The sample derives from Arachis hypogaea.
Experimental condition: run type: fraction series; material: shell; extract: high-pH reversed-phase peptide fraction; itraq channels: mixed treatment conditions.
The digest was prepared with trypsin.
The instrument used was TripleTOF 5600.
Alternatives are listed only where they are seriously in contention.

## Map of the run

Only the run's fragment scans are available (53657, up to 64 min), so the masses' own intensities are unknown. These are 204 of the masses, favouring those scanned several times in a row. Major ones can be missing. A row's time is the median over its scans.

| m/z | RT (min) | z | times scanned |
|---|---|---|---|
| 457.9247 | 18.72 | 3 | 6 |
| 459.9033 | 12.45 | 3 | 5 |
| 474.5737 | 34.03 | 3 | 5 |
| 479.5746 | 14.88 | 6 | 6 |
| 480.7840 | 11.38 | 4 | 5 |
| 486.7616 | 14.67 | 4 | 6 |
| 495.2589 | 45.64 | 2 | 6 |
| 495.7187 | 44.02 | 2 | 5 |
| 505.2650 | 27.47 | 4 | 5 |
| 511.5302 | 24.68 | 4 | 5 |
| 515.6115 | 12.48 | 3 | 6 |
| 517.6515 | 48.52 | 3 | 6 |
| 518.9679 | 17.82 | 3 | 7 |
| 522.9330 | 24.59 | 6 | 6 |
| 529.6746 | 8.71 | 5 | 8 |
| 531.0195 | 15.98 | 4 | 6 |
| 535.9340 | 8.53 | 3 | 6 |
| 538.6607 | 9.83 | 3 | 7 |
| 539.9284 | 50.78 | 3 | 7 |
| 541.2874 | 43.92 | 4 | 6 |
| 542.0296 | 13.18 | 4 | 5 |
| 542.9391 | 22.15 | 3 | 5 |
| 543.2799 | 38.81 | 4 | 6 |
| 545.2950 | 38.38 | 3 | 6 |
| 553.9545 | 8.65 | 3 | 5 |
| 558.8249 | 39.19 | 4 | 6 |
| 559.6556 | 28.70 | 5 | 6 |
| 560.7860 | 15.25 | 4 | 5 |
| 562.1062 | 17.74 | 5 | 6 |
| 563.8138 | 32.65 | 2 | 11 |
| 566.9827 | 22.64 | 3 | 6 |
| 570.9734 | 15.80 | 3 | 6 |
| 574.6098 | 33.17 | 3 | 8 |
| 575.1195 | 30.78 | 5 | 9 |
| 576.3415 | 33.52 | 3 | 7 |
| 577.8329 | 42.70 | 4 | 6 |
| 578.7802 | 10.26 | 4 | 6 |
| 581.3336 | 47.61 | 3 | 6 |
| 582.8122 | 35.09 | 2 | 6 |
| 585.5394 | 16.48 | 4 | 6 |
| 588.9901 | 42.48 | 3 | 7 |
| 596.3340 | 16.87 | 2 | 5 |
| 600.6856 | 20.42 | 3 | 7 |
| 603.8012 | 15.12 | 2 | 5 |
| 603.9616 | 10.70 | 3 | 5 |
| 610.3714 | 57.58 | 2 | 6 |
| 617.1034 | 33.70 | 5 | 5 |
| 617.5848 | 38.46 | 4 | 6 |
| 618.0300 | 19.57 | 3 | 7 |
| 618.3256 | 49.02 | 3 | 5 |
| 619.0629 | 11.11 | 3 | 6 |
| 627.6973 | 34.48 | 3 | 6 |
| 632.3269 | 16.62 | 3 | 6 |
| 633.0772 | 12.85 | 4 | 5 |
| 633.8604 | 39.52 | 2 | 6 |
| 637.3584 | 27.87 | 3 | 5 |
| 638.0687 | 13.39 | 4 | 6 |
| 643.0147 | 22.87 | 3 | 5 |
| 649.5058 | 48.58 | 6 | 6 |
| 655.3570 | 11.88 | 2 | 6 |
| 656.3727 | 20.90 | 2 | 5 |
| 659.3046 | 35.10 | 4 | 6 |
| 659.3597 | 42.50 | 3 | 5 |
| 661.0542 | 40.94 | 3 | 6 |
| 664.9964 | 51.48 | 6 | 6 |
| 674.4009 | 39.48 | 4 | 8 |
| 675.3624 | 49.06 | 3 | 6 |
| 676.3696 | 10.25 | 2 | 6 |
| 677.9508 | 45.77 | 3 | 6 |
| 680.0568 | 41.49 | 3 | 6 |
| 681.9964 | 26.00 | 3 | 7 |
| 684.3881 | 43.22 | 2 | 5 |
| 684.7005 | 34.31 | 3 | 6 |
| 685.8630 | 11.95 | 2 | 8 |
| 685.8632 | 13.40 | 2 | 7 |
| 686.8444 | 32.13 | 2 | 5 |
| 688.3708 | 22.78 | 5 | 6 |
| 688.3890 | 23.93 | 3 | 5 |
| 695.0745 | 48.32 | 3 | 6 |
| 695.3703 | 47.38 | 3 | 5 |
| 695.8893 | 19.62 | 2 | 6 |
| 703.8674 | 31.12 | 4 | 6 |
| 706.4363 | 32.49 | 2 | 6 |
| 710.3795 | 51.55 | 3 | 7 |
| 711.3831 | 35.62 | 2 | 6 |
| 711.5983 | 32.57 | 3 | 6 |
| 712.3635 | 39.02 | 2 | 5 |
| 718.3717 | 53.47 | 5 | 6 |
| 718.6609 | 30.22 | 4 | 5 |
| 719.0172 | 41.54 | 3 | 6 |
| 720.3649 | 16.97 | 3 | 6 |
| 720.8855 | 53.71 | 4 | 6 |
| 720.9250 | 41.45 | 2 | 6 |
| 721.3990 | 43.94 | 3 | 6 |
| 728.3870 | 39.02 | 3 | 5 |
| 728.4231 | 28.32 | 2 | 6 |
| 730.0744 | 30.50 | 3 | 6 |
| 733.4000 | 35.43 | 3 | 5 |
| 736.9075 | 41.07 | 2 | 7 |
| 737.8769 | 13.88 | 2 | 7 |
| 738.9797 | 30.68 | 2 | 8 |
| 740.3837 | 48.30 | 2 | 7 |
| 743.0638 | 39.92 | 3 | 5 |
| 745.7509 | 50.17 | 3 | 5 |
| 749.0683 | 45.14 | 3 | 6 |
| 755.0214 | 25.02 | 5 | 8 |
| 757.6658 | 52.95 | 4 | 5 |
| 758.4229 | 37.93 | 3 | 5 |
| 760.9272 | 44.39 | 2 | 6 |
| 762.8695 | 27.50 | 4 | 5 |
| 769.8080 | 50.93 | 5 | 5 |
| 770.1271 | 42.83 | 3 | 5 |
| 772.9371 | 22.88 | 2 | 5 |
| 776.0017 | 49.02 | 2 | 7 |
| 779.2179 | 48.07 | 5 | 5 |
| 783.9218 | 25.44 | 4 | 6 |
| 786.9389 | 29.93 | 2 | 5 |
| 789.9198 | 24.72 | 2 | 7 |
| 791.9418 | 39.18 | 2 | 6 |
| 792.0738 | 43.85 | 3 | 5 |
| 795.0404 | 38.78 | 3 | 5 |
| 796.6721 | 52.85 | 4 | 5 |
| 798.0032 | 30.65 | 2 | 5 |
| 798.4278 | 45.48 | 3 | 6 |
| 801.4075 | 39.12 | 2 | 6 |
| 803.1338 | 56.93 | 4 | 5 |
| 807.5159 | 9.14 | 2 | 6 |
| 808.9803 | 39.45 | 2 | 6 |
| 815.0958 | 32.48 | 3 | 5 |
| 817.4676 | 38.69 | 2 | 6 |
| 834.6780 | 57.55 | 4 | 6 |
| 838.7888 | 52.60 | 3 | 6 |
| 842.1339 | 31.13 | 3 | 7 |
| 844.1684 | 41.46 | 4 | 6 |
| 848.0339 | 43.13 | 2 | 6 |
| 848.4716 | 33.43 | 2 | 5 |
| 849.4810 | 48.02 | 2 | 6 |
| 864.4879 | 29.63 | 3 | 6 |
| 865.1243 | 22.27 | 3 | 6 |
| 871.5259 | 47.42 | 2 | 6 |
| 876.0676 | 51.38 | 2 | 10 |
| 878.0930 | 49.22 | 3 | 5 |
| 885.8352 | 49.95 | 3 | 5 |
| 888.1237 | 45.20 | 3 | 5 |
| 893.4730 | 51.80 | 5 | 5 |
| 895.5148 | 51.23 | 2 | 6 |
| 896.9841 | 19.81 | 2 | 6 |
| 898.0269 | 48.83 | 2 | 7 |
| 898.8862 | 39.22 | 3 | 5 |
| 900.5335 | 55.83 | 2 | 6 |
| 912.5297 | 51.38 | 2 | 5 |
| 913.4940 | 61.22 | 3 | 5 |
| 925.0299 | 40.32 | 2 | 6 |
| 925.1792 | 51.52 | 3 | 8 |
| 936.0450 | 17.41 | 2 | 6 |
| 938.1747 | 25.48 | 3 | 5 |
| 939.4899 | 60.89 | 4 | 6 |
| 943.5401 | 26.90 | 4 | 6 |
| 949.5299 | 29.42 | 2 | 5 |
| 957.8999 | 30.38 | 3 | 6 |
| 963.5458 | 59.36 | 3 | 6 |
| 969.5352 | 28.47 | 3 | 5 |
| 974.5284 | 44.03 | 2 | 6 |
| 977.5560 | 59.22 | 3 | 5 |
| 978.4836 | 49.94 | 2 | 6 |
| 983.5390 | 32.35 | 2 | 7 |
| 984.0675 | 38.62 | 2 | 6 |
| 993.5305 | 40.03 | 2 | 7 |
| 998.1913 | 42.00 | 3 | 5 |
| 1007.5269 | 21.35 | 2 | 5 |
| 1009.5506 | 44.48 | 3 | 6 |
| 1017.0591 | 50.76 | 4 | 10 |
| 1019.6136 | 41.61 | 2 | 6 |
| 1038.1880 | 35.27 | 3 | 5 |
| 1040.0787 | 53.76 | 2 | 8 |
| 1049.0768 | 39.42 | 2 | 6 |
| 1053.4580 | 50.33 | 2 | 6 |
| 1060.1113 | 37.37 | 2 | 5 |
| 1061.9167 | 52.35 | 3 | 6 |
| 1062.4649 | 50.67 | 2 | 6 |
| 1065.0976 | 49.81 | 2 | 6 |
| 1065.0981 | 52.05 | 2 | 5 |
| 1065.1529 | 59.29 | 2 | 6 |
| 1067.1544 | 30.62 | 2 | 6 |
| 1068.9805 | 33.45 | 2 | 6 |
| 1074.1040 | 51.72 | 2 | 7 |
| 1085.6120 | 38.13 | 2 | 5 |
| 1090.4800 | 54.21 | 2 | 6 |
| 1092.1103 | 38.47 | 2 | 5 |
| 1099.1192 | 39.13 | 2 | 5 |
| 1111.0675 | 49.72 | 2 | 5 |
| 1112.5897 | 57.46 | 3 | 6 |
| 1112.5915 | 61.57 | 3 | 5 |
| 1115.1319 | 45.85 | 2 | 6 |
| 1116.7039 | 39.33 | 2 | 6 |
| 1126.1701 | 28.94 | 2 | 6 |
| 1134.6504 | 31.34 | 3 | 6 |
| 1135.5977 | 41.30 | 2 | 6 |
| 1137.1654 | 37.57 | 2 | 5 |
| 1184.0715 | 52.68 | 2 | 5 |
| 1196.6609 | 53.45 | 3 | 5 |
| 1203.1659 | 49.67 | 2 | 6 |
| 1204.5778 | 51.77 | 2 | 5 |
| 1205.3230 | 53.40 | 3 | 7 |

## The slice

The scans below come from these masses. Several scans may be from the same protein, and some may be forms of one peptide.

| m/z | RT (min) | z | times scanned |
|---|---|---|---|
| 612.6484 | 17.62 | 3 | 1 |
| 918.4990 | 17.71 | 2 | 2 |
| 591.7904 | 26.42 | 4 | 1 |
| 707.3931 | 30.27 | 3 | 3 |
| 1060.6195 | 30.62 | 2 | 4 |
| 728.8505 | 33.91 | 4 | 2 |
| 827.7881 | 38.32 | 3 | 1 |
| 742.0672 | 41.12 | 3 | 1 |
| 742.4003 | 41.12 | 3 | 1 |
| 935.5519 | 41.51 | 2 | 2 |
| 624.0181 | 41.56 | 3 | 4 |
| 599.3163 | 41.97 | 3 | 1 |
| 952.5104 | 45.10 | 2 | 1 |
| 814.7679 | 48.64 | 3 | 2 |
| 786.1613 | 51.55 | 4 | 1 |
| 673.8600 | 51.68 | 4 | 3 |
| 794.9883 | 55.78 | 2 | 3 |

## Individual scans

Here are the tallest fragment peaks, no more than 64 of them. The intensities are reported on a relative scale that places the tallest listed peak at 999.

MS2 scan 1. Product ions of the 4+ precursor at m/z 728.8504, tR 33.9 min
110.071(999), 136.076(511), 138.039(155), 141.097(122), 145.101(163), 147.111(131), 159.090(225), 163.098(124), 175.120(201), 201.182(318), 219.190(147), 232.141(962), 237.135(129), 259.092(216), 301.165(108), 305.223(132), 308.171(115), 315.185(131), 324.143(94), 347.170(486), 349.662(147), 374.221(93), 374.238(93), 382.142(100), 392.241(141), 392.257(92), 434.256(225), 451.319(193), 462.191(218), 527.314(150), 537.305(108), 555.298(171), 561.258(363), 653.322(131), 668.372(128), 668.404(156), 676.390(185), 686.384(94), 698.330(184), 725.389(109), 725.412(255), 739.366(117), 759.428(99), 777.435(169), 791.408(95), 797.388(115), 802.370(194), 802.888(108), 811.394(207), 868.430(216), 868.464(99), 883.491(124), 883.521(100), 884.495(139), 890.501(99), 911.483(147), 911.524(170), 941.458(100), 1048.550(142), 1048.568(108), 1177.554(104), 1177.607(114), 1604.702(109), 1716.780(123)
Hits:
1. [+304.2054]-SYLGWHEQGDGSLFYGLHVDN[+0.9840]GR, 99%
Peak identities:
110.071(999) [imm. H], 136.076(511) [imm. Y], 138.039(155) [?], 141.097(122) [?], 145.101(163) [?], 147.111(131) [?], 159.090(225) [imm. W], 163.098(124) [?], 175.120(201) [y1], 201.182(318) [?], 219.190(147) [?], 232.141(962) [y2], 237.135(129) [int HV], 259.092(216) [?], 301.165(108) [?], 305.223(132) [?], 308.171(115) [int GLH], 315.185(131) [?], 324.143(94) [int WH], 347.170(486) [y3], 349.662(147) [y6(2+)], 374.221(93) [?], 374.238(93) [?], 382.142(100) [?], 392.241(141) [b1], 392.257(92) [?], 434.256(225) [?], 451.319(193) [?], 462.191(218) [y4], 527.314(150) [a2], 537.305(108) [b2-H2O], 555.298(171) [b2], 561.258(363) [y5], 653.322(131) [b8(2+)], 668.372(128) [?], 668.404(156) [b3], 676.390(185) [?], 686.384(94) [?], 698.330(184) [y6], 725.389(109) [?], 725.412(255) [b4], 739.366(117) [b10(2+)], 759.428(99) [?], 777.435(169) [?], 791.408(95) [?], 797.388(115) [?], 802.370(194) [b12-H2O(2+)], 802.888(108) [?], 811.394(207) [y7], 868.430(216) [y8], 868.464(99) [?], 883.491(124) [a5], 883.521(100) [?], 884.495(139) [a5 iso1], 890.501(99) [?], 911.483(147) [b5], 911.524(170) [?], 941.458(100) [b14(2+)], 1048.550(142) [b6], 1048.568(108) [?], 1177.554(104) [?], 1177.607(114) [b7], 1604.702(109) [b12-NH3], 1716.780(123) [?]

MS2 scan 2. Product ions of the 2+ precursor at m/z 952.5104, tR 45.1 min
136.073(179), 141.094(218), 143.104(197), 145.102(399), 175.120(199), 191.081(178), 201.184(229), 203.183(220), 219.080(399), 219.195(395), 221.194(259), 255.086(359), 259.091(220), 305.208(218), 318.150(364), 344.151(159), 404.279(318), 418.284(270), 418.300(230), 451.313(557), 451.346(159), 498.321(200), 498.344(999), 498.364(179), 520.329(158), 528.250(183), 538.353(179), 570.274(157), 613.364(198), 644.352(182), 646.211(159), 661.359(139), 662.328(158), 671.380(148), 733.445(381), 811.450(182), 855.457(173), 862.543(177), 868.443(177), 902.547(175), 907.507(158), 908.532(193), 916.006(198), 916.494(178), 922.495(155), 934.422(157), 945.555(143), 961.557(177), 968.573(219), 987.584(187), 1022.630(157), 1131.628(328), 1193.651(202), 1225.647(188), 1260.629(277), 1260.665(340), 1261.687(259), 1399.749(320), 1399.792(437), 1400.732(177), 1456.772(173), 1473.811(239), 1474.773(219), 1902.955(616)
Hits:
1. SMVINVEYNQLDPLLR, 85%
Peak identities:
136.073(179) [imm. Y], 141.094(218) [?], 143.104(197) [?], 145.102(399) [?], 175.120(199) [y1], 191.081(178) [a2], 201.184(229) [?], 203.183(220) [?], 219.080(399) [b2], 219.195(395) [?], 221.194(259) [?], 255.086(359) [?], 259.091(220) [?], 305.208(218) [?], 318.150(364) [b3], 344.151(159) [?], 404.279(318) [?], 418.284(270) [?], 418.300(230) [?], 451.313(557) [?], 451.346(159) [?], 498.321(200) [?], 498.344(999) [y4], 498.364(179) [?], 520.329(158) [?], 528.250(183) [b5-NH3], 538.353(179) [?], 570.274(157) [?], 613.364(198) [y5], 644.352(182) [b6], 646.211(159) [?], 661.359(139) [?], 662.328(158) [?], 671.380(148) [?], 733.445(381) [?], 811.450(182) [?], 855.457(173) [?], 862.543(177) [?], 868.443(177) [?], 902.547(175) [?], 907.507(158) [?], 908.532(193) [?], 916.006(198) [?], 916.494(178) [?], 922.495(155) [?], 934.422(157) [?], 945.555(143) [?], 961.557(177) [?], 968.573(219) [y8], 987.584(187) [?], 1022.630(157) [?], 1131.628(328) [y9], 1193.651(202) [?], 1225.647(188) [?], 1260.629(277) [?], 1260.665(340) [y10], 1261.687(259) [?], 1399.749(320) [?], 1399.792(437) [?], 1400.732(177) [?], 1456.772(173) [y12-NH3], 1473.811(239) [?], 1474.773(219) [?], 1902.955(616) [?]

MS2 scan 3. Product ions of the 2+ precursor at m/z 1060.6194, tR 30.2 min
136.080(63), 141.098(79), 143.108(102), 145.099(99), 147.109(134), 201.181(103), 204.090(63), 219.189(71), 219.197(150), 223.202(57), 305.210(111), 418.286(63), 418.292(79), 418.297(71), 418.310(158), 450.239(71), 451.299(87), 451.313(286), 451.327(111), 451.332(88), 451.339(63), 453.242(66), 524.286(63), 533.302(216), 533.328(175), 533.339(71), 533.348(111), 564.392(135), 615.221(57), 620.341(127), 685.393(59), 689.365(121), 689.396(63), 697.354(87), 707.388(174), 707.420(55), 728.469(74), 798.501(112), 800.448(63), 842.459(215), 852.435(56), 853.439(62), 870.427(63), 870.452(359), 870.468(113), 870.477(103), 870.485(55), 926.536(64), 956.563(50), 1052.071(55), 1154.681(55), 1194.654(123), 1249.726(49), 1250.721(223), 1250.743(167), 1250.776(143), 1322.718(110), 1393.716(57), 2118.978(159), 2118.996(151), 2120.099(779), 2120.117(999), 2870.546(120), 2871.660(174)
Hits:
1. [+304.2054]-LDSSYPGGLQAYIK[+304.2054], 99%
Peak identities:
136.080(63) [?], 141.098(79) [?], 143.108(102) [?], 145.099(99) [?], 147.109(134) [?], 201.181(103) [?], 204.090(63) [?], 219.189(71) [?], 219.197(150) [?], 223.202(57) [?], 305.210(111) [intact tag], 418.286(63) [?], 418.292(79) [?], 418.297(71) [b1], 418.310(158) [?], 450.239(71) [?], 451.299(87) [?], 451.313(286) [y1], 451.327(111) [?], 451.332(88) [?], 451.339(63) [?], 453.242(66) [int PGGLQ], 524.286(63) [int PGGLQA], 533.302(216) [?], 533.328(175) [b2], 533.339(71) [?], 533.348(111) [?], 564.392(135) [y2], 615.221(57) [?], 620.341(127) [?], 685.393(59) [?], 689.365(121) [b4-H2O], 689.396(63) [?], 697.354(87) [?], 707.388(174) [b4], 707.420(55) [?], 728.469(74) [?], 798.501(112) [y4], 800.448(63) [?], 842.459(215) [a5], 852.435(56) [b5-H2O], 853.439(62) [?], 870.427(63) [?], 870.452(359) [b5], 870.468(113) [?], 870.477(103) [?], 870.485(55) [?], 926.536(64) [?], 956.563(50) [?], 1052.071(55) [p-NH3(2+)], 1154.681(55) [?], 1194.654(123) [b9], 1249.726(49) [?], 1250.721(223) [?], 1250.743(167) [y9], 1250.776(143) [?], 1322.718(110) [?], 1393.716(57) [b11], 2118.978(159) [?], 2118.996(151) [?], 2120.099(779) [?], 2120.117(999) [?], 2870.546(120) [?], 2871.660(174) [?]

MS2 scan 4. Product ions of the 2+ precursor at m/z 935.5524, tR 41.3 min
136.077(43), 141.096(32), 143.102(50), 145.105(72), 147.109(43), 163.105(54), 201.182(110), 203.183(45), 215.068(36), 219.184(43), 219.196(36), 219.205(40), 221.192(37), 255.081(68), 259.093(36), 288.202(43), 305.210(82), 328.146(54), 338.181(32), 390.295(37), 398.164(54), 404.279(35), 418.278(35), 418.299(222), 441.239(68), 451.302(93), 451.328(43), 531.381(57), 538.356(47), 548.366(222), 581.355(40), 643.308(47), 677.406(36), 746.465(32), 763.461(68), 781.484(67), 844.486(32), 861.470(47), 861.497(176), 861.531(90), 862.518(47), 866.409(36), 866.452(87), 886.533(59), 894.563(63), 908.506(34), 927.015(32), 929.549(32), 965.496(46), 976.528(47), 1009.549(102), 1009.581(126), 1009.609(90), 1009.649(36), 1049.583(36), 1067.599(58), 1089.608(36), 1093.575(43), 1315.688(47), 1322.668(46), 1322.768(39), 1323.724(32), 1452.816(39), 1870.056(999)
Hits:
1. [+304.2054]-ILSYLDPSEPK[+304.2054], 99%
Peak identities:
136.077(43) [imm. Y], 141.096(32) [?], 143.102(50) [?], 145.105(72) [?], 147.109(43) [?], 163.105(54) [?], 201.182(110) [?], 203.183(45) [?], 215.068(36) [?], 219.184(43) [?], 219.196(36) [?], 219.205(40) [?], 221.192(37) [?], 255.081(68) [?], 259.093(36) [?], 288.202(43) [?], 305.210(82) [intact tag], 328.146(54) [?], 338.181(32) [?], 390.295(37) [a1], 398.164(54) [?], 404.279(35) [?], 418.278(35) [?], 418.299(222) [b1], 441.239(68) [?], 451.302(93) [?], 451.328(43) [?], 531.381(57) [b2], 538.356(47) [?], 548.366(222) [y2], 581.355(40) [?], 643.308(47) [?], 677.406(36) [y3], 746.465(32) [?], 763.461(68) [b4-H2O], 781.484(67) [b4], 844.486(32) [y5-NH3], 861.470(47) [?], 861.497(176) [y5], 861.531(90) [?], 862.518(47) [?], 866.409(36) [?], 866.452(87) [?], 886.533(59) [?], 894.563(63) [b5], 908.506(34) [?], 927.015(32) [p-NH3(2+)], 929.549(32) [?], 965.496(46) [?], 976.528(47) [y6], 1009.549(102) [?], 1009.581(126) [b6], 1009.609(90) [?], 1009.649(36) [?], 1049.583(36) [?], 1067.599(58) [?], 1089.608(36) [y7], 1093.575(43) [?], 1315.688(47) [?], 1322.668(46) [y9-NH3], 1322.768(39) [?], 1323.724(32) [?], 1452.816(39) [y10], 1870.056(999) [?]

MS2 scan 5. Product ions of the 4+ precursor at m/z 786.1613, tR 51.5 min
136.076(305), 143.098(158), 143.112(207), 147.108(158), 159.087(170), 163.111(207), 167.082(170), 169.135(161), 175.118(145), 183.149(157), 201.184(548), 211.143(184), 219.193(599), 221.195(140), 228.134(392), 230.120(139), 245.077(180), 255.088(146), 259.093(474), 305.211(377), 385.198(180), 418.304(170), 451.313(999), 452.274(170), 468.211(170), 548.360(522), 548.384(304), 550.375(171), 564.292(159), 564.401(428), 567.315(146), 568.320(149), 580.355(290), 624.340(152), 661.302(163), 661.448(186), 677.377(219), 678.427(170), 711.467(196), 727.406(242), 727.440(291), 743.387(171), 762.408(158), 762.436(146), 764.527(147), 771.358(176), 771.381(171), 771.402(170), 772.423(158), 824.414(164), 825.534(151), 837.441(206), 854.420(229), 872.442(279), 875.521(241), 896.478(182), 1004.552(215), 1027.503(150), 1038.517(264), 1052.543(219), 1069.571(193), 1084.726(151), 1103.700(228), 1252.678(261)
Hits:
1. [+304.2054]-FDGFTPSVPTGETLTFADENFIK[+304.2054], 90%
Peak identities:
136.076(305) [?], 143.098(158) [?], 143.112(207) [?], 147.108(158) [?], 159.087(170) [?], 163.111(207) [?], 167.082(170) [?], 169.135(161) [?], 175.118(145) [?], 183.149(157) [?], 201.184(548) [?], 211.143(184) [?], 219.193(599) [?], 221.195(140) [?], 228.134(392) [?], 230.120(139) [?], 245.077(180) [?], 255.088(146) [?], 259.093(474) [?], 305.211(377) [intact tag], 385.198(180) [?], 418.304(170) [?], 451.313(999) [y1], 452.274(170) [b1], 468.211(170) [?], 548.360(522) [?], 548.384(304) [?], 550.375(171) [?], 564.292(159) [?], 564.401(428) [y2], 567.315(146) [b2], 568.320(149) [?], 580.355(290) [?], 624.340(152) [b3], 661.302(163) [?], 661.448(186) [?], 677.377(219) [?], 678.427(170) [?], 711.467(196) [y3], 727.406(242) [?], 727.440(291) [?], 743.387(171) [?], 762.408(158) [?], 762.436(146) [?], 764.527(147) [?], 771.358(176) [?], 771.381(171) [?], 771.402(170) [b4], 772.423(158) [?], 824.414(164) [?], 825.534(151) [?], 837.441(206) [?], 854.420(229) [b5-H2O], 872.442(279) [b5], 875.521(241) [?], 896.478(182) [?], 1004.552(215) [?], 1027.503(150) [?], 1038.517(264) [b7-H2O], 1052.543(219) [y6-NH3], 1069.571(193) [y6], 1084.726(151) [?], 1103.700(228) [?], 1252.678(261) [?]

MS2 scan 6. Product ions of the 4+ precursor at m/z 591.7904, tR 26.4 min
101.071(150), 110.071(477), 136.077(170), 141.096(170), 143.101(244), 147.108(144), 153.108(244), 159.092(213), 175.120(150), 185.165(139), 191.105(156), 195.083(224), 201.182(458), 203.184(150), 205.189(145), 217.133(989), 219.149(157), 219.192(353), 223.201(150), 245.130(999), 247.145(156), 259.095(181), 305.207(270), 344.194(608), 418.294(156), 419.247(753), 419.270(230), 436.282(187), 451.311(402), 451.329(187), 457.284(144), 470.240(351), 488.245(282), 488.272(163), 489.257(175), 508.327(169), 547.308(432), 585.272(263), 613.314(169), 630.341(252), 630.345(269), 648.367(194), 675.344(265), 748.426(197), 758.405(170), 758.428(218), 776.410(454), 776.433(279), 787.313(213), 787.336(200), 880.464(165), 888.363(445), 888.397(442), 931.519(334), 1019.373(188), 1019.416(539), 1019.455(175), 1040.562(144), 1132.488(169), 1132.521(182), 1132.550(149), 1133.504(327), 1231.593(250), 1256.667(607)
Hits:
1. [+304.2054]-NQTQIPFVIMTSDDTHGR, 99%
Peak identities:
101.071(150) [imm. Q], 110.071(477) [imm. H], 136.077(170) [?], 141.096(170) [?], 143.101(244) [?], 147.108(144) [?], 153.108(244) [?], 159.092(213) [?], 175.120(150) [y1], 185.165(139) [?], 191.105(156) [?], 195.083(224) [?], 201.182(458) [?], 203.184(150) [?], 205.189(145) [?], 217.133(989) [?], 219.149(157) [?], 219.192(353) [?], 223.201(150) [?], 245.130(999) [?], 247.145(156) [?], 259.095(181) [?], 305.207(270) [?], 344.194(608) [int PFV], 418.294(156) [?], 419.247(753) [b1], 419.270(230) [?], 436.282(187) [?], 451.311(402) [?], 451.329(187) [?], 457.284(144) [int IPFV], 470.240(351) [y4], 488.245(282) [?], 488.272(163) [?], 489.257(175) [?], 508.327(169) [?], 547.308(432) [b2], 585.272(263) [y5], 613.314(169) [?], 630.341(252) [?], 630.345(269) [b3-H2O], 648.367(194) [b3], 675.344(265) [?], 748.426(197) [a4], 758.405(170) [b4-H2O], 758.428(218) [?], 776.410(454) [b4], 776.433(279) [?], 787.313(213) [?], 787.336(200) [y7], 880.464(165) [?], 888.363(445) [?], 888.397(442) [y8], 931.519(334) [?], 1019.373(188) [?], 1019.416(539) [y9], 1019.455(175) [?], 1040.562(144) [?], 1132.488(169) [?], 1132.521(182) [y10], 1132.550(149) [?], 1133.504(327) [?], 1231.593(250) [y11], 1256.667(607) [?]

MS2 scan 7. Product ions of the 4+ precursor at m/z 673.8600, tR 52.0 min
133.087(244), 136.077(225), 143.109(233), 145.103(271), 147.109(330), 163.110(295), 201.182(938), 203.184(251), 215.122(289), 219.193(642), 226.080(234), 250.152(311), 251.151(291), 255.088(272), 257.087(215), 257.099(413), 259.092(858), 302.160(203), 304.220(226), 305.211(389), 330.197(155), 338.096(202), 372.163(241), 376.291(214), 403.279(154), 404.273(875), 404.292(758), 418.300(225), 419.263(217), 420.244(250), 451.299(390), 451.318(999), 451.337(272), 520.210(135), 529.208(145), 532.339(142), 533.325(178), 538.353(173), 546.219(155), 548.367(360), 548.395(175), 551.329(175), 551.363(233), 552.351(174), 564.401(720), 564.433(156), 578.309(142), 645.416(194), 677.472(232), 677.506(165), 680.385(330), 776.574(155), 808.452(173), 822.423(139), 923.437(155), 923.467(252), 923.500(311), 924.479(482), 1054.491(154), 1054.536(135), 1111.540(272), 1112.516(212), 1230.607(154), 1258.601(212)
Hits:
1. [+304.2054]-VFEQDMGFLSSQNEVLLK[+304.2054], 99%
Peak identities:
133.087(244) [?], 136.077(225) [?], 143.109(233) [?], 145.103(271) [?], 147.109(330) [?], 163.110(295) [?], 201.182(938) [?], 203.184(251) [?], 215.122(289) [?], 219.193(642) [?], 226.080(234) [?], 250.152(311) [?], 251.151(291) [?], 255.088(272) [?], 257.087(215) [?], 257.099(413) [?], 259.092(858) [?], 302.160(203) [?], 304.220(226) [?], 305.211(389) [intact tag], 330.197(155) [?], 338.096(202) [?], 372.163(241) [?], 376.291(214) [a1], 403.279(154) [?], 404.273(875) [b1], 404.292(758) [?], 418.300(225) [?], 419.263(217) [?], 420.244(250) [?], 451.299(390) [?], 451.318(999) [y1], 451.337(272) [?], 520.210(135) [?], 529.208(145) [?], 532.339(142) [?], 533.325(178) [?], 538.353(173) [?], 546.219(155) [?], 548.367(360) [?], 548.395(175) [?], 551.329(175) [?], 551.363(233) [?], 552.351(174) [?], 564.401(720) [y2], 564.433(156) [?], 578.309(142) [?], 645.416(194) [?], 677.472(232) [?], 677.506(165) [?], 680.385(330) [b3], 776.574(155) [?], 808.452(173) [b4], 822.423(139) [?], 923.437(155) [?], 923.467(252) [b5], 923.500(311) [?], 924.479(482) [?], 1054.491(154) [?], 1054.536(135) [b6], 1111.540(272) [b7], 1112.516(212) [?], 1230.607(154) [a8], 1258.601(212) [b8]

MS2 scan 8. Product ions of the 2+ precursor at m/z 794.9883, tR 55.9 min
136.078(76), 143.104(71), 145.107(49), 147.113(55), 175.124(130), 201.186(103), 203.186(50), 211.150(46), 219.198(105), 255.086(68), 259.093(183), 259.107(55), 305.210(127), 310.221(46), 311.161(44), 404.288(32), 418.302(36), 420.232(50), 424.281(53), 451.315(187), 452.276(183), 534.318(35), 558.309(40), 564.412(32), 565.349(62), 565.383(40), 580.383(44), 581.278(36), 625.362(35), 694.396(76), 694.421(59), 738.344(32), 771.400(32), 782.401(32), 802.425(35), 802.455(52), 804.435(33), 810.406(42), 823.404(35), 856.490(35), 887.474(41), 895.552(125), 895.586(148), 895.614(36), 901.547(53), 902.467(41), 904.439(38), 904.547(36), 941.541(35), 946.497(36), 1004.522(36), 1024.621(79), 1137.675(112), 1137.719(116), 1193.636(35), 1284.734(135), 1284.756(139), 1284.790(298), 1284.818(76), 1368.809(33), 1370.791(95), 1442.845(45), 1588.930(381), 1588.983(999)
Hits:
1. [+304.2054]-FLEPLVINALR, 45%
2. [+304.2054]-FLEPLVLNALR, 45%
These differ only by I and L, which have the same mass.
Peak identities (top candidate):
136.078(76) [?], 143.104(71) [?], 145.107(49) [?], 147.113(55) [?], 175.124(130) [?], 201.186(103) [?], 203.186(50) [?], 211.150(46) [?], 219.198(105) [?], 255.086(68) [?], 259.093(183) [?], 259.107(55) [?], 305.210(127) [?], 310.221(46) [?], 311.161(44) [?], 404.288(32) [?], 418.302(36) [?], 420.232(50) [?], 424.281(53) [a1], 451.315(187) [?], 452.276(183) [b1], 534.318(35) [?], 558.309(40) [?], 564.412(32) [?], 565.349(62) [?], 565.383(40) [?], 580.383(44) [?], 581.278(36) [?], 625.362(35) [?], 694.396(76) [b3], 694.421(59) [?], 738.344(32) [?], 771.400(32) [?], 782.401(32) [?], 802.425(35) [?], 802.455(52) [?], 804.435(33) [?], 810.406(42) [?], 823.404(35) [?], 856.490(35) [?], 887.474(41) [?], 895.552(125) [?], 895.586(148) [y8], 895.614(36) [?], 901.547(53) [?], 902.467(41) [?], 904.439(38) [?], 904.547(36) [b5], 941.541(35) [?], 946.497(36) [?], 1004.522(36) [?], 1024.621(79) [y9], 1137.675(112) [?], 1137.719(116) [y10], 1193.636(35) [?], 1284.734(135) [?], 1284.756(139) [b9-NH3], 1284.790(298) [?], 1284.818(76) [?], 1368.809(33) [?], 1370.791(95) [?], 1442.845(45) [?], 1588.930(381) [?], 1588.983(999) [p]

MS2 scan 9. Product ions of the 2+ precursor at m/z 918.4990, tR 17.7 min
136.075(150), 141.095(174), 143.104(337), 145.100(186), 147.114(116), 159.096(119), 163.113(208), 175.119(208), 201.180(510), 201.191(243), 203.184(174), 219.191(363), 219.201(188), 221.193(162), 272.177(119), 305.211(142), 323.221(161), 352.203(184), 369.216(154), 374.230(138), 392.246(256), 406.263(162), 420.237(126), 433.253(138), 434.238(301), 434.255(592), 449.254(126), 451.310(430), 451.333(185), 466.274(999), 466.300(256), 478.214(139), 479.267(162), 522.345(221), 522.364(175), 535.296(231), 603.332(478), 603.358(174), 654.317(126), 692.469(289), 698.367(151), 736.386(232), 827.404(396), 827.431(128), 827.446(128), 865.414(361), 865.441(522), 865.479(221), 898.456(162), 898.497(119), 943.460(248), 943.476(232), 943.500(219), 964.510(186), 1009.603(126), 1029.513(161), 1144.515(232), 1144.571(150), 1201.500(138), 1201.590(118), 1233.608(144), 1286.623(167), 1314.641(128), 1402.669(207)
Hits:
1. [+304.2054]-ETYEAMDGLAK[+304.2054], 99%
Peak identities:
136.075(150) [imm. Y], 141.095(174) [?], 143.104(337) [?], 145.100(186) [?], 147.114(116) [?], 159.096(119) [?], 163.113(208) [?], 175.119(208) [?], 201.180(510) [?], 201.191(243) [?], 203.184(174) [?], 219.191(363) [?], 219.201(188) [?], 221.193(162) [?], 272.177(119) [?], 305.211(142) [intact tag], 323.221(161) [?], 352.203(184) [?], 369.216(154) [?], 374.230(138) [?], 392.246(256) [?], 406.263(162) [a1], 420.237(126) [?], 433.253(138) [?], 434.238(301) [?], 434.255(592) [b1], 449.254(126) [?], 451.310(430) [y1], 451.333(185) [?], 466.274(999) [?], 466.300(256) [?], 478.214(139) [?], 479.267(162) [?], 522.345(221) [?], 522.364(175) [y2], 535.296(231) [b2], 603.332(478) [?], 603.358(174) [?], 654.317(126) [?], 692.469(289) [y4], 698.367(151) [b3], 736.386(232) [?], 827.404(396) [b4], 827.431(128) [?], 827.446(128) [?], 865.414(361) [?], 865.441(522) [?], 865.479(221) [?], 898.456(162) [b5], 898.497(119) [?], 943.460(248) [?], 943.476(232) [?], 943.500(219) [?], 964.510(186) [?], 1009.603(126) [?], 1029.513(161) [?], 1144.515(232) [b7], 1144.571(150) [?], 1201.500(138) [?], 1201.590(118) [?], 1233.608(144) [?], 1286.623(167) [a9], 1314.641(128) [b9], 1402.669(207) [?]
Apparently also in the isolation window: [+304.2054]-SSWAEVVSGDQDQDPQDHPPPR (3+, m/z 917.78): y1 175.119, y4 466.274, y5 603.332, b5 865.441, y8 943.476, b6 964.510

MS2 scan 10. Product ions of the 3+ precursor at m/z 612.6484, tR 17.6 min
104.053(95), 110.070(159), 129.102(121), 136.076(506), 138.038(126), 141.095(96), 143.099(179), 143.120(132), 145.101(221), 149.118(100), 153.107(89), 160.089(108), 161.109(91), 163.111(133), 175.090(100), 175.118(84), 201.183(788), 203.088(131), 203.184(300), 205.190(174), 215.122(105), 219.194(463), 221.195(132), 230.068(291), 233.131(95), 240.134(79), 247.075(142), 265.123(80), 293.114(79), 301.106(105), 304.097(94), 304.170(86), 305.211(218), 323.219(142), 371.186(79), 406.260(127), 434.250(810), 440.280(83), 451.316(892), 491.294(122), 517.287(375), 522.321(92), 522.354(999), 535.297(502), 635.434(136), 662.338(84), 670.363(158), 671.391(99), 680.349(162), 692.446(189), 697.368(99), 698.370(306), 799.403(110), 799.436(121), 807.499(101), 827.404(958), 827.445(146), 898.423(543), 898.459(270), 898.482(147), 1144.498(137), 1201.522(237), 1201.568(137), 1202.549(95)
The same neutral mass as scan 9, at another charge and at about the same time. Shared peaks include scan 9's b1, b2, b3, b4, b5, b7, y1 and y2.
Hits:
1. [+304.2054]-ETYEAMDGLAK[+304.2054], 99%
Peak identities:
104.053(95) [imm. M], 110.070(159) [?], 129.102(121) [?], 136.076(506) [imm. Y], 138.038(126) [?], 141.095(96) [?], 143.099(179) [?], 143.120(132) [?], 145.101(221) [?], 149.118(100) [?], 153.107(89) [?], 160.089(108) [?], 161.109(91) [?], 163.111(133) [?], 175.090(100) [?], 175.118(84) [?], 201.183(788) [?], 203.088(131) [?], 203.184(300) [?], 205.190(174) [?], 215.122(105) [?], 219.194(463) [?], 221.195(132) [?], 230.068(291) [?], 233.131(95) [?], 240.134(79) [?], 247.075(142) [int MD], 265.123(80) [?], 293.114(79) [?], 301.106(105) [?], 304.097(94) [int MDG], 304.170(86) [?], 305.211(218) [intact tag], 323.219(142) [?], 371.186(79) [?], 406.260(127) [a1], 434.250(810) [b1], 440.280(83) [?], 451.316(892) [y1], 491.294(122) [?], 517.287(375) [b2-H2O], 522.321(92) [?], 522.354(999) [y2], 535.297(502) [b2], 635.434(136) [y3], 662.338(84) [?], 670.363(158) [a3], 671.391(99) [?], 680.349(162) [b3-H2O], 692.446(189) [y4], 697.368(99) [?], 698.370(306) [b3], 799.403(110) [?], 799.436(121) [?], 807.499(101) [y5], 827.404(958) [b4], 827.445(146) [?], 898.423(543) [?], 898.459(270) [b5], 898.482(147) [?], 1144.498(137) [b7], 1201.522(237) [b8], 1201.568(137) [?], 1202.549(95) [?]

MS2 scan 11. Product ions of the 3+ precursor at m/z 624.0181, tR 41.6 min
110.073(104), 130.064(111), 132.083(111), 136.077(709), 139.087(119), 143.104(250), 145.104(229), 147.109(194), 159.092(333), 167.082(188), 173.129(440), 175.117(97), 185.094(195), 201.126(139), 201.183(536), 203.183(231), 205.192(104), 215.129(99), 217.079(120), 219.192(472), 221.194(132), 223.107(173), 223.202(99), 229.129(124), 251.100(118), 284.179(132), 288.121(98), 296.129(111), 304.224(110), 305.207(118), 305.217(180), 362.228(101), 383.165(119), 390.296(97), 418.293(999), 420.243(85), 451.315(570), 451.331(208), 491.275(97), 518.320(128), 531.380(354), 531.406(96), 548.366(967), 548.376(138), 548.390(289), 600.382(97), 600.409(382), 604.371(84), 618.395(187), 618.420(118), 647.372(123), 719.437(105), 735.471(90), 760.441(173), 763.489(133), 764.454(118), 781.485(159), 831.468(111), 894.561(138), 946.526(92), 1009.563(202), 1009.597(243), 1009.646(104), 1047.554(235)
The same neutral mass as scan 4, at another charge and at about the same time. Shared peaks include scan 4's b1, b2, b4, b5, b6 and y2.
Hits:
1. [+304.2054]-ILSYLDPSEPK[+304.2054], 99%
Peak identities:
110.073(104) [?], 130.064(111) [?], 132.083(111) [?], 136.077(709) [imm. Y], 139.087(119) [?], 143.104(250) [?], 145.104(229) [?], 147.109(194) [?], 159.092(333) [?], 167.082(188) [?], 173.129(440) [?], 175.117(97) [?], 185.094(195) [?], 201.126(139) [?], 201.183(536) [?], 203.183(231) [?], 205.192(104) [?], 215.129(99) [?], 217.079(120) [?], 219.192(472) [?], 221.194(132) [?], 223.107(173) [?], 223.202(99) [?], 229.129(124) [?], 251.100(118) [?], 284.179(132) [?], 288.121(98) [?], 296.129(111) [?], 304.224(110) [?], 305.207(118) [?], 305.217(180) [intact tag], 362.228(101) [?], 383.165(119) [?], 390.296(97) [?], 418.293(999) [b1], 420.243(85) [?], 451.315(570) [y1], 451.331(208) [?], 491.275(97) [?], 518.320(128) [?], 531.380(354) [b2], 531.406(96) [?], 548.366(967) [?], 548.376(138) [y2], 548.390(289) [?], 600.382(97) [?], 600.409(382) [b3-H2O], 604.371(84) [?], 618.395(187) [?], 618.420(118) [b3], 647.372(123) [?], 719.437(105) [?], 735.471(90) [?], 760.441(173) [?], 763.489(133) [?], 764.454(118) [y4], 781.485(159) [b4], 831.468(111) [?], 894.561(138) [b5], 946.526(92) [?], 1009.563(202) [?], 1009.597(243) [b6], 1009.646(104) [?], 1047.554(235) [?]

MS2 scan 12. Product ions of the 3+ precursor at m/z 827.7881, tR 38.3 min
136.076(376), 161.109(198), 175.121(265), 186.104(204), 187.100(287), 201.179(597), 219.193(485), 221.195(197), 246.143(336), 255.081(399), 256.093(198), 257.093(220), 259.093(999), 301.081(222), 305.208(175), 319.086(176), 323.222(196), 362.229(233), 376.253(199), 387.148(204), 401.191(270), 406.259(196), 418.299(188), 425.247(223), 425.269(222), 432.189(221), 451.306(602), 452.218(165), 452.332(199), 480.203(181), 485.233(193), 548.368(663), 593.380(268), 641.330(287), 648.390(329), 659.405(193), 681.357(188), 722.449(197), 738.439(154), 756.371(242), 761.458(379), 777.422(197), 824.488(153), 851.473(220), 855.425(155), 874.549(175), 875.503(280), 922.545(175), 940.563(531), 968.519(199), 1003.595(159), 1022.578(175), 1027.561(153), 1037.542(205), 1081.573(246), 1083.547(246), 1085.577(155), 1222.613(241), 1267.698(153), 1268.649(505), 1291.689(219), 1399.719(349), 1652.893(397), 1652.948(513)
Hits:
1. [+304.2054]-TLELLESNSYFGM[+15.9949]QPK[+304.2054], 99%
Peak identities:
136.076(376) [imm. Y], 161.109(198) [?], 175.121(265) [?], 186.104(204) [?], 187.100(287) [?], 201.179(597) [?], 219.193(485) [?], 221.195(197) [?], 246.143(336) [?], 255.081(399) [?], 256.093(198) [?], 257.093(220) [?], 259.093(999) [?], 301.081(222) [?], 305.208(175) [?], 319.086(176) [?], 323.222(196) [?], 362.229(233) [?], 376.253(199) [?], 387.148(204) [?], 401.191(270) [?], 406.259(196) [b1], 418.299(188) [?], 425.247(223) [?], 425.269(222) [?], 432.189(221) [?], 451.306(602) [?], 452.218(165) [?], 452.332(199) [?], 480.203(181) [?], 485.233(193) [?], 548.368(663) [y2], 593.380(268) [?], 641.330(287) [?], 648.390(329) [b3], 659.405(193) [y3-NH3], 681.357(188) [?], 722.449(197) [?], 738.439(154) [?], 756.371(242) [?], 761.458(379) [b4], 777.422(197) [?], 824.488(153) [?], 851.473(220) [?], 855.425(155) [?], 874.549(175) [b5], 875.503(280) [?], 922.545(175) [?], 940.563(531) [?], 968.519(199) [?], 1003.595(159) [b6], 1022.578(175) [?], 1027.561(153) [y6], 1037.542(205) [?], 1081.573(246) [?], 1083.547(246) [?], 1085.577(155) [?], 1222.613(241) [?], 1267.698(153) [?], 1268.649(505) [?], 1291.689(219) [b9], 1399.719(349) [?], 1652.893(397) [?], 1652.948(513) [?]

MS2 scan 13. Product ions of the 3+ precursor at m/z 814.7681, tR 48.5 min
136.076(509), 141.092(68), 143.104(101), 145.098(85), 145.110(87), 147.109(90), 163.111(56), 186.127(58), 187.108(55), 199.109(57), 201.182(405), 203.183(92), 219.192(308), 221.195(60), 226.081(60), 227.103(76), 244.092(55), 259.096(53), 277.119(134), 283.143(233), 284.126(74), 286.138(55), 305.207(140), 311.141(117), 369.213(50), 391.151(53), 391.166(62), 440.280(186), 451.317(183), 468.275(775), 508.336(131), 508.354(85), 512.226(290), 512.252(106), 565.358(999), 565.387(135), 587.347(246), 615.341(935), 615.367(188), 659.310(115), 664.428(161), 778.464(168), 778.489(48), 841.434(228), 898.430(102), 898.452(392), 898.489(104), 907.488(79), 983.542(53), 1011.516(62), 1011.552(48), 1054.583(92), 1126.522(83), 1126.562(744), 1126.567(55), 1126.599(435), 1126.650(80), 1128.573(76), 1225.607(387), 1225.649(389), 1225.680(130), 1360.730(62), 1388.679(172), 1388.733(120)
Hits:
1. [+304.2054]-YFPEGIDVYFENVGGK[+304.2054], 99%
Peak identities:
136.076(509) [imm. Y], 141.092(68) [?], 143.104(101) [?], 145.098(85) [?], 145.110(87) [?], 147.109(90) [?], 163.111(56) [?], 186.127(58) [?], 187.108(55) [?], 199.109(57) [int PE-CO], 201.182(405) [?], 203.183(92) [?], 219.192(308) [?], 221.195(60) [?], 226.081(60) [int EN-H2O], 227.103(76) [int PE], 244.092(55) [int EN], 259.096(53) [?], 277.119(134) [int FE], 283.143(233) [?], 284.126(74) [?], 286.138(55) [int GID], 305.207(140) [?], 311.141(117) [?], 369.213(50) [?], 391.151(53) [?], 391.166(62) [?], 440.280(186) [a1], 451.317(183) [y1], 468.275(775) [b1], 508.336(131) [y2], 508.354(85) [?], 512.226(290) [?], 512.252(106) [?], 565.358(999) [y3], 565.387(135) [?], 587.347(246) [a2], 615.341(935) [b2], 615.367(188) [?], 659.310(115) [?], 664.428(161) [y4], 778.464(168) [y5], 778.489(48) [?], 841.434(228) [b4], 898.430(102) [?], 898.452(392) [b5], 898.489(104) [?], 907.488(79) [?], 983.542(53) [a6], 1011.516(62) [?], 1011.552(48) [b6], 1054.583(92) [y7], 1126.522(83) [?], 1126.562(744) [?], 1126.567(55) [b7], 1126.599(435) [?], 1126.650(80) [?], 1128.573(76) [?], 1225.607(387) [?], 1225.649(389) [b8], 1225.680(130) [?], 1360.730(62) [?], 1388.679(172) [b9], 1388.733(120) [?]

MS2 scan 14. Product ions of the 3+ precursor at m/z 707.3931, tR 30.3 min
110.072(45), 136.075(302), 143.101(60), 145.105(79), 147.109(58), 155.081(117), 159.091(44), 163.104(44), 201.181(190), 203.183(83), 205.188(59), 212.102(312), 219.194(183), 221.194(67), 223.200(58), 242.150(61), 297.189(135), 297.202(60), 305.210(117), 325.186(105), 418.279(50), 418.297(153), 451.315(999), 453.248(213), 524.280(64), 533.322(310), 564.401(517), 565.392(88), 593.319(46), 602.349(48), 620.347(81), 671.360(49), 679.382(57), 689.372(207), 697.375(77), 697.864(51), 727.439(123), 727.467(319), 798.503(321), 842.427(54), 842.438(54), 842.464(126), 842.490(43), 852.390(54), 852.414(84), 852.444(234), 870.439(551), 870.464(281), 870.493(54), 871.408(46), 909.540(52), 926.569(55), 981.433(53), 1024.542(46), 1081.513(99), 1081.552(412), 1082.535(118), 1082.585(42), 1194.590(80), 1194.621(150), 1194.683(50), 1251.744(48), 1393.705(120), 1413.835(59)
The same neutral mass as scan 3, in a different charge state and at about the same time. The peaks in common include that scan's b1, b2, b5, b11, y1, y2 and y4.
Hits:
1. [+304.2054]-LDSSYPGGLQAYIK[+304.2054], 99%
Peak identities:
110.072(45) [?], 136.075(302) [imm. Y], 143.101(60) [?], 145.105(79) [?], 147.109(58) [?], 155.081(117) [int PG], 159.091(44) [?], 163.104(44) [?], 201.181(190) [?], 203.183(83) [?], 205.188(59) [?], 212.102(312) [int PGG], 219.194(183) [?], 221.194(67) [?], 223.200(58) [?], 242.150(61) [int LQ], 297.189(135) [?], 297.202(60) [?], 305.210(117) [intact tag], 325.186(105) [int PGGL], 418.279(50) [?], 418.297(153) [b1], 451.315(999) [y1], 453.248(213) [int PGGLQ], 524.280(64) [int PGGLQA], 533.322(310) [b2], 564.401(517) [y2], 565.392(88) [?], 593.319(46) [?], 602.349(48) [b3-H2O], 620.347(81) [b3], 671.360(49) [?], 679.382(57) [?], 689.372(207) [b4-H2O], 697.375(77) [?], 697.864(51) [?], 727.439(123) [?], 727.467(319) [y3], 798.503(321) [y4], 842.427(54) [?], 842.438(54) [?], 842.464(126) [?], 842.490(43) [?], 852.390(54) [?], 852.414(84) [?], 852.444(234) [b5-H2O], 870.439(551) [b5], 870.464(281) [?], 870.493(54) [?], 871.408(46) [?], 909.540(52) [y5-NH3], 926.569(55) [y5], 981.433(53) [?], 1024.542(46) [b7], 1081.513(99) [?], 1081.552(412) [b8], 1082.535(118) [?], 1082.585(42) [?], 1194.590(80) [?], 1194.621(150) [b9], 1194.683(50) [?], 1251.744(48) [?], 1393.705(120) [b11], 1413.835(59) [?]

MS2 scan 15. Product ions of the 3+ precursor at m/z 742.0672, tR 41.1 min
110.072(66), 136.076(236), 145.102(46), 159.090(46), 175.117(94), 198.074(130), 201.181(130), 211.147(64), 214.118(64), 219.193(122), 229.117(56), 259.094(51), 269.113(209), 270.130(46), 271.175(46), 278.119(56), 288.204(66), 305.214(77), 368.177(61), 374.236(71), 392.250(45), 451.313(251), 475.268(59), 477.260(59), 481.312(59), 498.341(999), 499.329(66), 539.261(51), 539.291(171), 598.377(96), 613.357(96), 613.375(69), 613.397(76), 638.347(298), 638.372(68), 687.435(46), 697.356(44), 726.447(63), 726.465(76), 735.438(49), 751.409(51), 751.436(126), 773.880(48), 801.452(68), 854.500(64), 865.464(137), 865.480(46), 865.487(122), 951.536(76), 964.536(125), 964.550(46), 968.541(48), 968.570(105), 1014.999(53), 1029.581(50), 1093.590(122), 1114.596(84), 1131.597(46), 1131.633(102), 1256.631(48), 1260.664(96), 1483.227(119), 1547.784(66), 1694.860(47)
Against scan 2, the neutral mass is about 320.17 Da heavier. Shared peaks include that scan's y1, y4, y5, y9 and y10.
Hits:
1. [+304.2054]-SM[+15.9949]VINVEYNQLDPLLR, 99%
Peak identities:
110.072(66) [?], 136.076(236) [imm. Y], 145.102(46) [?], 159.090(46) [?], 175.117(94) [y1], 198.074(130) [?], 201.181(130) [?], 211.147(64) [?], 214.118(64) [int NV], 219.193(122) [?], 229.117(56) [int VE], 259.094(51) [?], 269.113(209) [?], 270.130(46) [?], 271.175(46) [y2-NH3], 278.119(56) [?], 288.204(66) [y2], 305.214(77) [intact tag], 368.177(61) [?], 374.236(71) [?], 392.250(45) [b1], 451.313(251) [?], 475.268(59) [?], 477.260(59) [?], 481.312(59) [y4-NH3], 498.341(999) [y4], 499.329(66) [?], 539.261(51) [?], 539.291(171) [?], 598.377(96) [?], 613.357(96) [?], 613.375(69) [y5], 613.397(76) [?], 638.347(298) [b3], 638.372(68) [?], 687.435(46) [b4-CH4SO], 697.356(44) [?], 726.447(63) [y6], 726.465(76) [?], 735.438(49) [?], 751.409(51) [?], 751.436(126) [b4], 773.880(48) [?], 801.452(68) [?], 854.500(64) [y7], 865.464(137) [?], 865.480(46) [b5], 865.487(122) [?], 951.536(76) [y8-NH3], 964.536(125) [?], 964.550(46) [b6], 968.541(48) [y8], 968.570(105) [?], 1014.999(53) [?], 1029.581(50) [?], 1093.590(122) [b7], 1114.596(84) [y9-NH3], 1131.597(46) [?], 1131.633(102) [y9], 1256.631(48) [b8], 1260.664(96) [y10], 1483.227(119) [?], 1547.784(66) [?], 1694.860(47) [?]

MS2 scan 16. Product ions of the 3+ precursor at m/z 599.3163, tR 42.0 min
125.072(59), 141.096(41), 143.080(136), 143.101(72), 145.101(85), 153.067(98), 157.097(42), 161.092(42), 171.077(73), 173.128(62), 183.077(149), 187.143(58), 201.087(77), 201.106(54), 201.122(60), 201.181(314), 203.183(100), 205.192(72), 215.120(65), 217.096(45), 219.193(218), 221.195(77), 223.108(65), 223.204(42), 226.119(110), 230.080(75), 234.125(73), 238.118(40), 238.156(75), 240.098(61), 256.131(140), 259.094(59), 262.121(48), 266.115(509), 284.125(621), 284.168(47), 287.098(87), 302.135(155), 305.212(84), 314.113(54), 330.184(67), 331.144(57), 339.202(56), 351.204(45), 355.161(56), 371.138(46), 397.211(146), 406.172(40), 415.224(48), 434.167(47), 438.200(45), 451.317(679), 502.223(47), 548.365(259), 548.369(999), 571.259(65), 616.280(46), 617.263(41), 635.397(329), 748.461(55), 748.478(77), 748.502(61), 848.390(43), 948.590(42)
Hits:
1. [+42.0106]-ASTLGDNFSLLSPK[+304.2054], 99%
Peak identities:
125.072(59) [?], 141.096(41) [?], 143.080(136) [?], 143.101(72) [?], 145.101(85) [?], 153.067(98) [?], 157.097(42) [?], 161.092(42) [?], 171.077(73) [?], 173.128(62) [int SL-CO], 183.077(149) [b2-H2O], 187.143(58) [?], 201.087(77) [b2], 201.106(54) [?], 201.122(60) [int SL], 201.181(314) [?], 203.183(100) [?], 205.192(72) [?], 215.120(65) [?], 217.096(45) [?], 219.193(218) [?], 221.195(77) [?], 223.108(65) [?], 223.204(42) [?], 226.119(110) [?], 230.080(75) [?], 234.125(73) [?], 238.118(40) [?], 238.156(75) [?], 240.098(61) [?], 256.131(140) [?], 259.094(59) [?], 262.121(48) [?], 266.115(509) [?], 284.125(621) [b3-H2O], 284.168(47) [?], 287.098(87) [int GDN], 302.135(155) [b3], 305.212(84) [intact tag], 314.113(54) [?], 330.184(67) [?], 331.144(57) [?], 339.202(56) [?], 351.204(45) [?], 355.161(56) [?], 371.138(46) [?], 397.211(146) [b4-H2O], 406.172(40) [?], 415.224(48) [b4], 434.167(47) [int GDNF], 438.200(45) [?], 451.317(679) [y1], 502.223(47) [?], 548.365(259) [?], 548.369(999) [y2], 571.259(65) [?], 616.280(46) [?], 617.263(41) [?], 635.397(329) [y3], 748.461(55) [?], 748.478(77) [y4], 748.502(61) [?], 848.390(43) [b8], 948.590(42) [y6]

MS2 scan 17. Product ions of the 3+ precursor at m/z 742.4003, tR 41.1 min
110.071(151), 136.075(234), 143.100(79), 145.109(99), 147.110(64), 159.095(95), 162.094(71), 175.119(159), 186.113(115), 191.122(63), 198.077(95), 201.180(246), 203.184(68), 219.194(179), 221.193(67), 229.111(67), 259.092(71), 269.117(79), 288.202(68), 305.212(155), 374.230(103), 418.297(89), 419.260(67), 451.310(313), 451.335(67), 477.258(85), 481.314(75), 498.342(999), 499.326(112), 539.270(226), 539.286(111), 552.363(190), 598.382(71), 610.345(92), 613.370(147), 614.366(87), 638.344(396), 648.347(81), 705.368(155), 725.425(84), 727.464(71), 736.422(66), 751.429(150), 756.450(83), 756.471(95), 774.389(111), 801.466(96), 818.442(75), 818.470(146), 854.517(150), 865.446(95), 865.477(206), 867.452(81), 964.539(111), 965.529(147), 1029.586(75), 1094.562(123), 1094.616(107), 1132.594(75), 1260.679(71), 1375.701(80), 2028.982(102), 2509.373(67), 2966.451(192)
Against scan 15, the neutral mass is about 1.00 Da heavier. The peaks in common include that scan's b4, b5, b6, y1, y2, y4, y5 and y7.
Hits:
1. [+304.2054]-SM[+15.9949]VINVEYN[+0.9840]QLDPLLR, 65%
2. [+304.2054]-SM[+15.9949]VINVEYNQLDPLLR at M+1, 15%
Deamidation and a 13C precursor both add about 1 Da.
Peak identities (top candidate):
110.071(151) [?], 136.075(234) [imm. Y], 143.100(79) [?], 145.109(99) [?], 147.110(64) [?], 159.095(95) [?], 162.094(71) [?], 175.119(159) [y1], 186.113(115) [?], 191.122(63) [?], 198.077(95) [?], 201.180(246) [?], 203.184(68) [?], 219.194(179) [?], 221.193(67) [?], 229.111(67) [?], 259.092(71) [?], 269.117(79) [?], 288.202(68) [y2], 305.212(155) [intact tag], 374.230(103) [?], 418.297(89) [?], 419.260(67) [?], 451.310(313) [?], 451.335(67) [?], 477.258(85) [?], 481.314(75) [y4-NH3], 498.342(999) [y4], 499.326(112) [?], 539.270(226) [?], 539.286(111) [b2], 552.363(190) [?], 598.382(71) [?], 610.345(92) [a3], 613.370(147) [y5], 614.366(87) [?], 638.344(396) [b3], 648.347(81) [?], 705.368(155) [?], 725.425(84) [?], 727.464(71) [?], 736.422(66) [?], 751.429(150) [b4], 756.450(83) [?], 756.471(95) [?], 774.389(111) [?], 801.466(96) [?], 818.442(75) [?], 818.470(146) [?], 854.517(150) [y7], 865.446(95) [?], 865.477(206) [b5], 867.452(81) [?], 964.539(111) [b6], 965.529(147) [?], 1029.586(75) [b7-CH4SO], 1094.562(123) [?], 1094.616(107) [?], 1132.594(75) [y9], 1260.679(71) [?], 1375.701(80) [?], 2028.982(102) [?], 2509.373(67) [?], 2966.451(192) [?]

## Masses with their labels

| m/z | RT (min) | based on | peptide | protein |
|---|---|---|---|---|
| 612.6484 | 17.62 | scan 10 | [+304.2054]-ETYEAMDGLAK[+304.2054] | Sulfite reductase [ferredoxin], chloroplastic (A0A445A5G2) |
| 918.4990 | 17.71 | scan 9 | [+304.2054]-ETYEAMDGLAK[+304.2054] | Sulfite reductase [ferredoxin], chloroplastic (A0A445A5G2) |
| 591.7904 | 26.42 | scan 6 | [+304.2054]-NQTQIPFVIMTSDDTHGR | UTP-monosaccharide-1-phosphate uridylyltransferase (A0A445BST8) |
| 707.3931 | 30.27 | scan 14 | [+304.2054]-LDSSYPGGLQAYIK[+304.2054] | UTP-monosaccharide-1-phosphate uridylyltransferase (A0A445BST8) |
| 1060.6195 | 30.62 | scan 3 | [+304.2054]-LDSSYPGGLQAYIK[+304.2054] | UTP-monosaccharide-1-phosphate uridylyltransferase (A0A445BST8) |
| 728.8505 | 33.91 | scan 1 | [+304.2054]-SYLGWHEQGDGSLFYGLHVDN[+0.9840]GR | Sulfite reductase [ferredoxin], chloroplastic (A0A445A5G2) |
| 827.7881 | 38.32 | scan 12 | [+304.2054]-TLELLESNSYFGM[+15.9949]QPK[+304.2054] | UTP-monosaccharide-1-phosphate uridylyltransferase (A0A445BST8) |
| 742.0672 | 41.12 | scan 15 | [+304.2054]-SM[+15.9949]VINVEYNQLDPLLR | UTP-monosaccharide-1-phosphate uridylyltransferase (A0A445BST8) |
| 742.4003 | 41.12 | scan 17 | [+304.2054]-SM[+15.9949]VINVEYN[+0.9840]QLDPLLR (uncertain) | UTP-monosaccharide-1-phosphate uridylyltransferase (A0A445BST8), if the peptide is right |
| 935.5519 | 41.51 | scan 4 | [+304.2054]-ILSYLDPSEPK[+304.2054] | Allene oxide synthase (A0A445CBQ5) |
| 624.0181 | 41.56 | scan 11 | [+304.2054]-ILSYLDPSEPK[+304.2054] | Allene oxide synthase (A0A445CBQ5) |
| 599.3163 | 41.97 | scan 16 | [+42.0106]-ASTLGDNFSLLSPK[+304.2054] | UTP-monosaccharide-1-phosphate uridylyltransferase (A0A445BST8) |
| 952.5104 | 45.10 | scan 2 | SMVINVEYNQLDPLLR | UTP-monosaccharide-1-phosphate uridylyltransferase (A0A445BST8) |
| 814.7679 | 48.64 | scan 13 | [+304.2054]-YFPEGIDVYFENVGGK[+304.2054] | 2-alkenal reductase (NADP(+)-dependent) (A0A444XES3) |
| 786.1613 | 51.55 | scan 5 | [+304.2054]-FDGFTPSVPTGETLTFADENFIK[+304.2054] | UTP-monosaccharide-1-phosphate uridylyltransferase (A0A445BST8) |
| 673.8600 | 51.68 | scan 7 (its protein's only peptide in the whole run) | [+304.2054]-VFEQDMGFLSSQNEVLLK[+304.2054] | Rieske domain-containing protein (A0A444X626) (rests on one peptide) |
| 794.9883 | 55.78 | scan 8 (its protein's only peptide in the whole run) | [+304.2054]-FLEPLVINALR (I or L uncertain) | Thioesterase domain-containing protein (A0A445C1I0) (rests on one peptide) |

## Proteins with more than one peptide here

- Scans 1, 9 and 10: 2 peptides of Sulfite reductase [ferredoxin], chloroplastic (Ahy_B03g067018, A0A445A5G2). These scans cover residues 410-432 and 651-661 of its 688 residues.
- Scans 2, 3, 5, 6, 12, 14, 15 and 16: 6 peptides of UTP-monosaccharide-1-phosphate uridylyltransferase (Ahy_A08g038181, A0A445BST8). These scans cover residues 2-15, 55-68, 84-106, 170-203 and 318-333 of its 612 residues. Scan 17 may belong here too.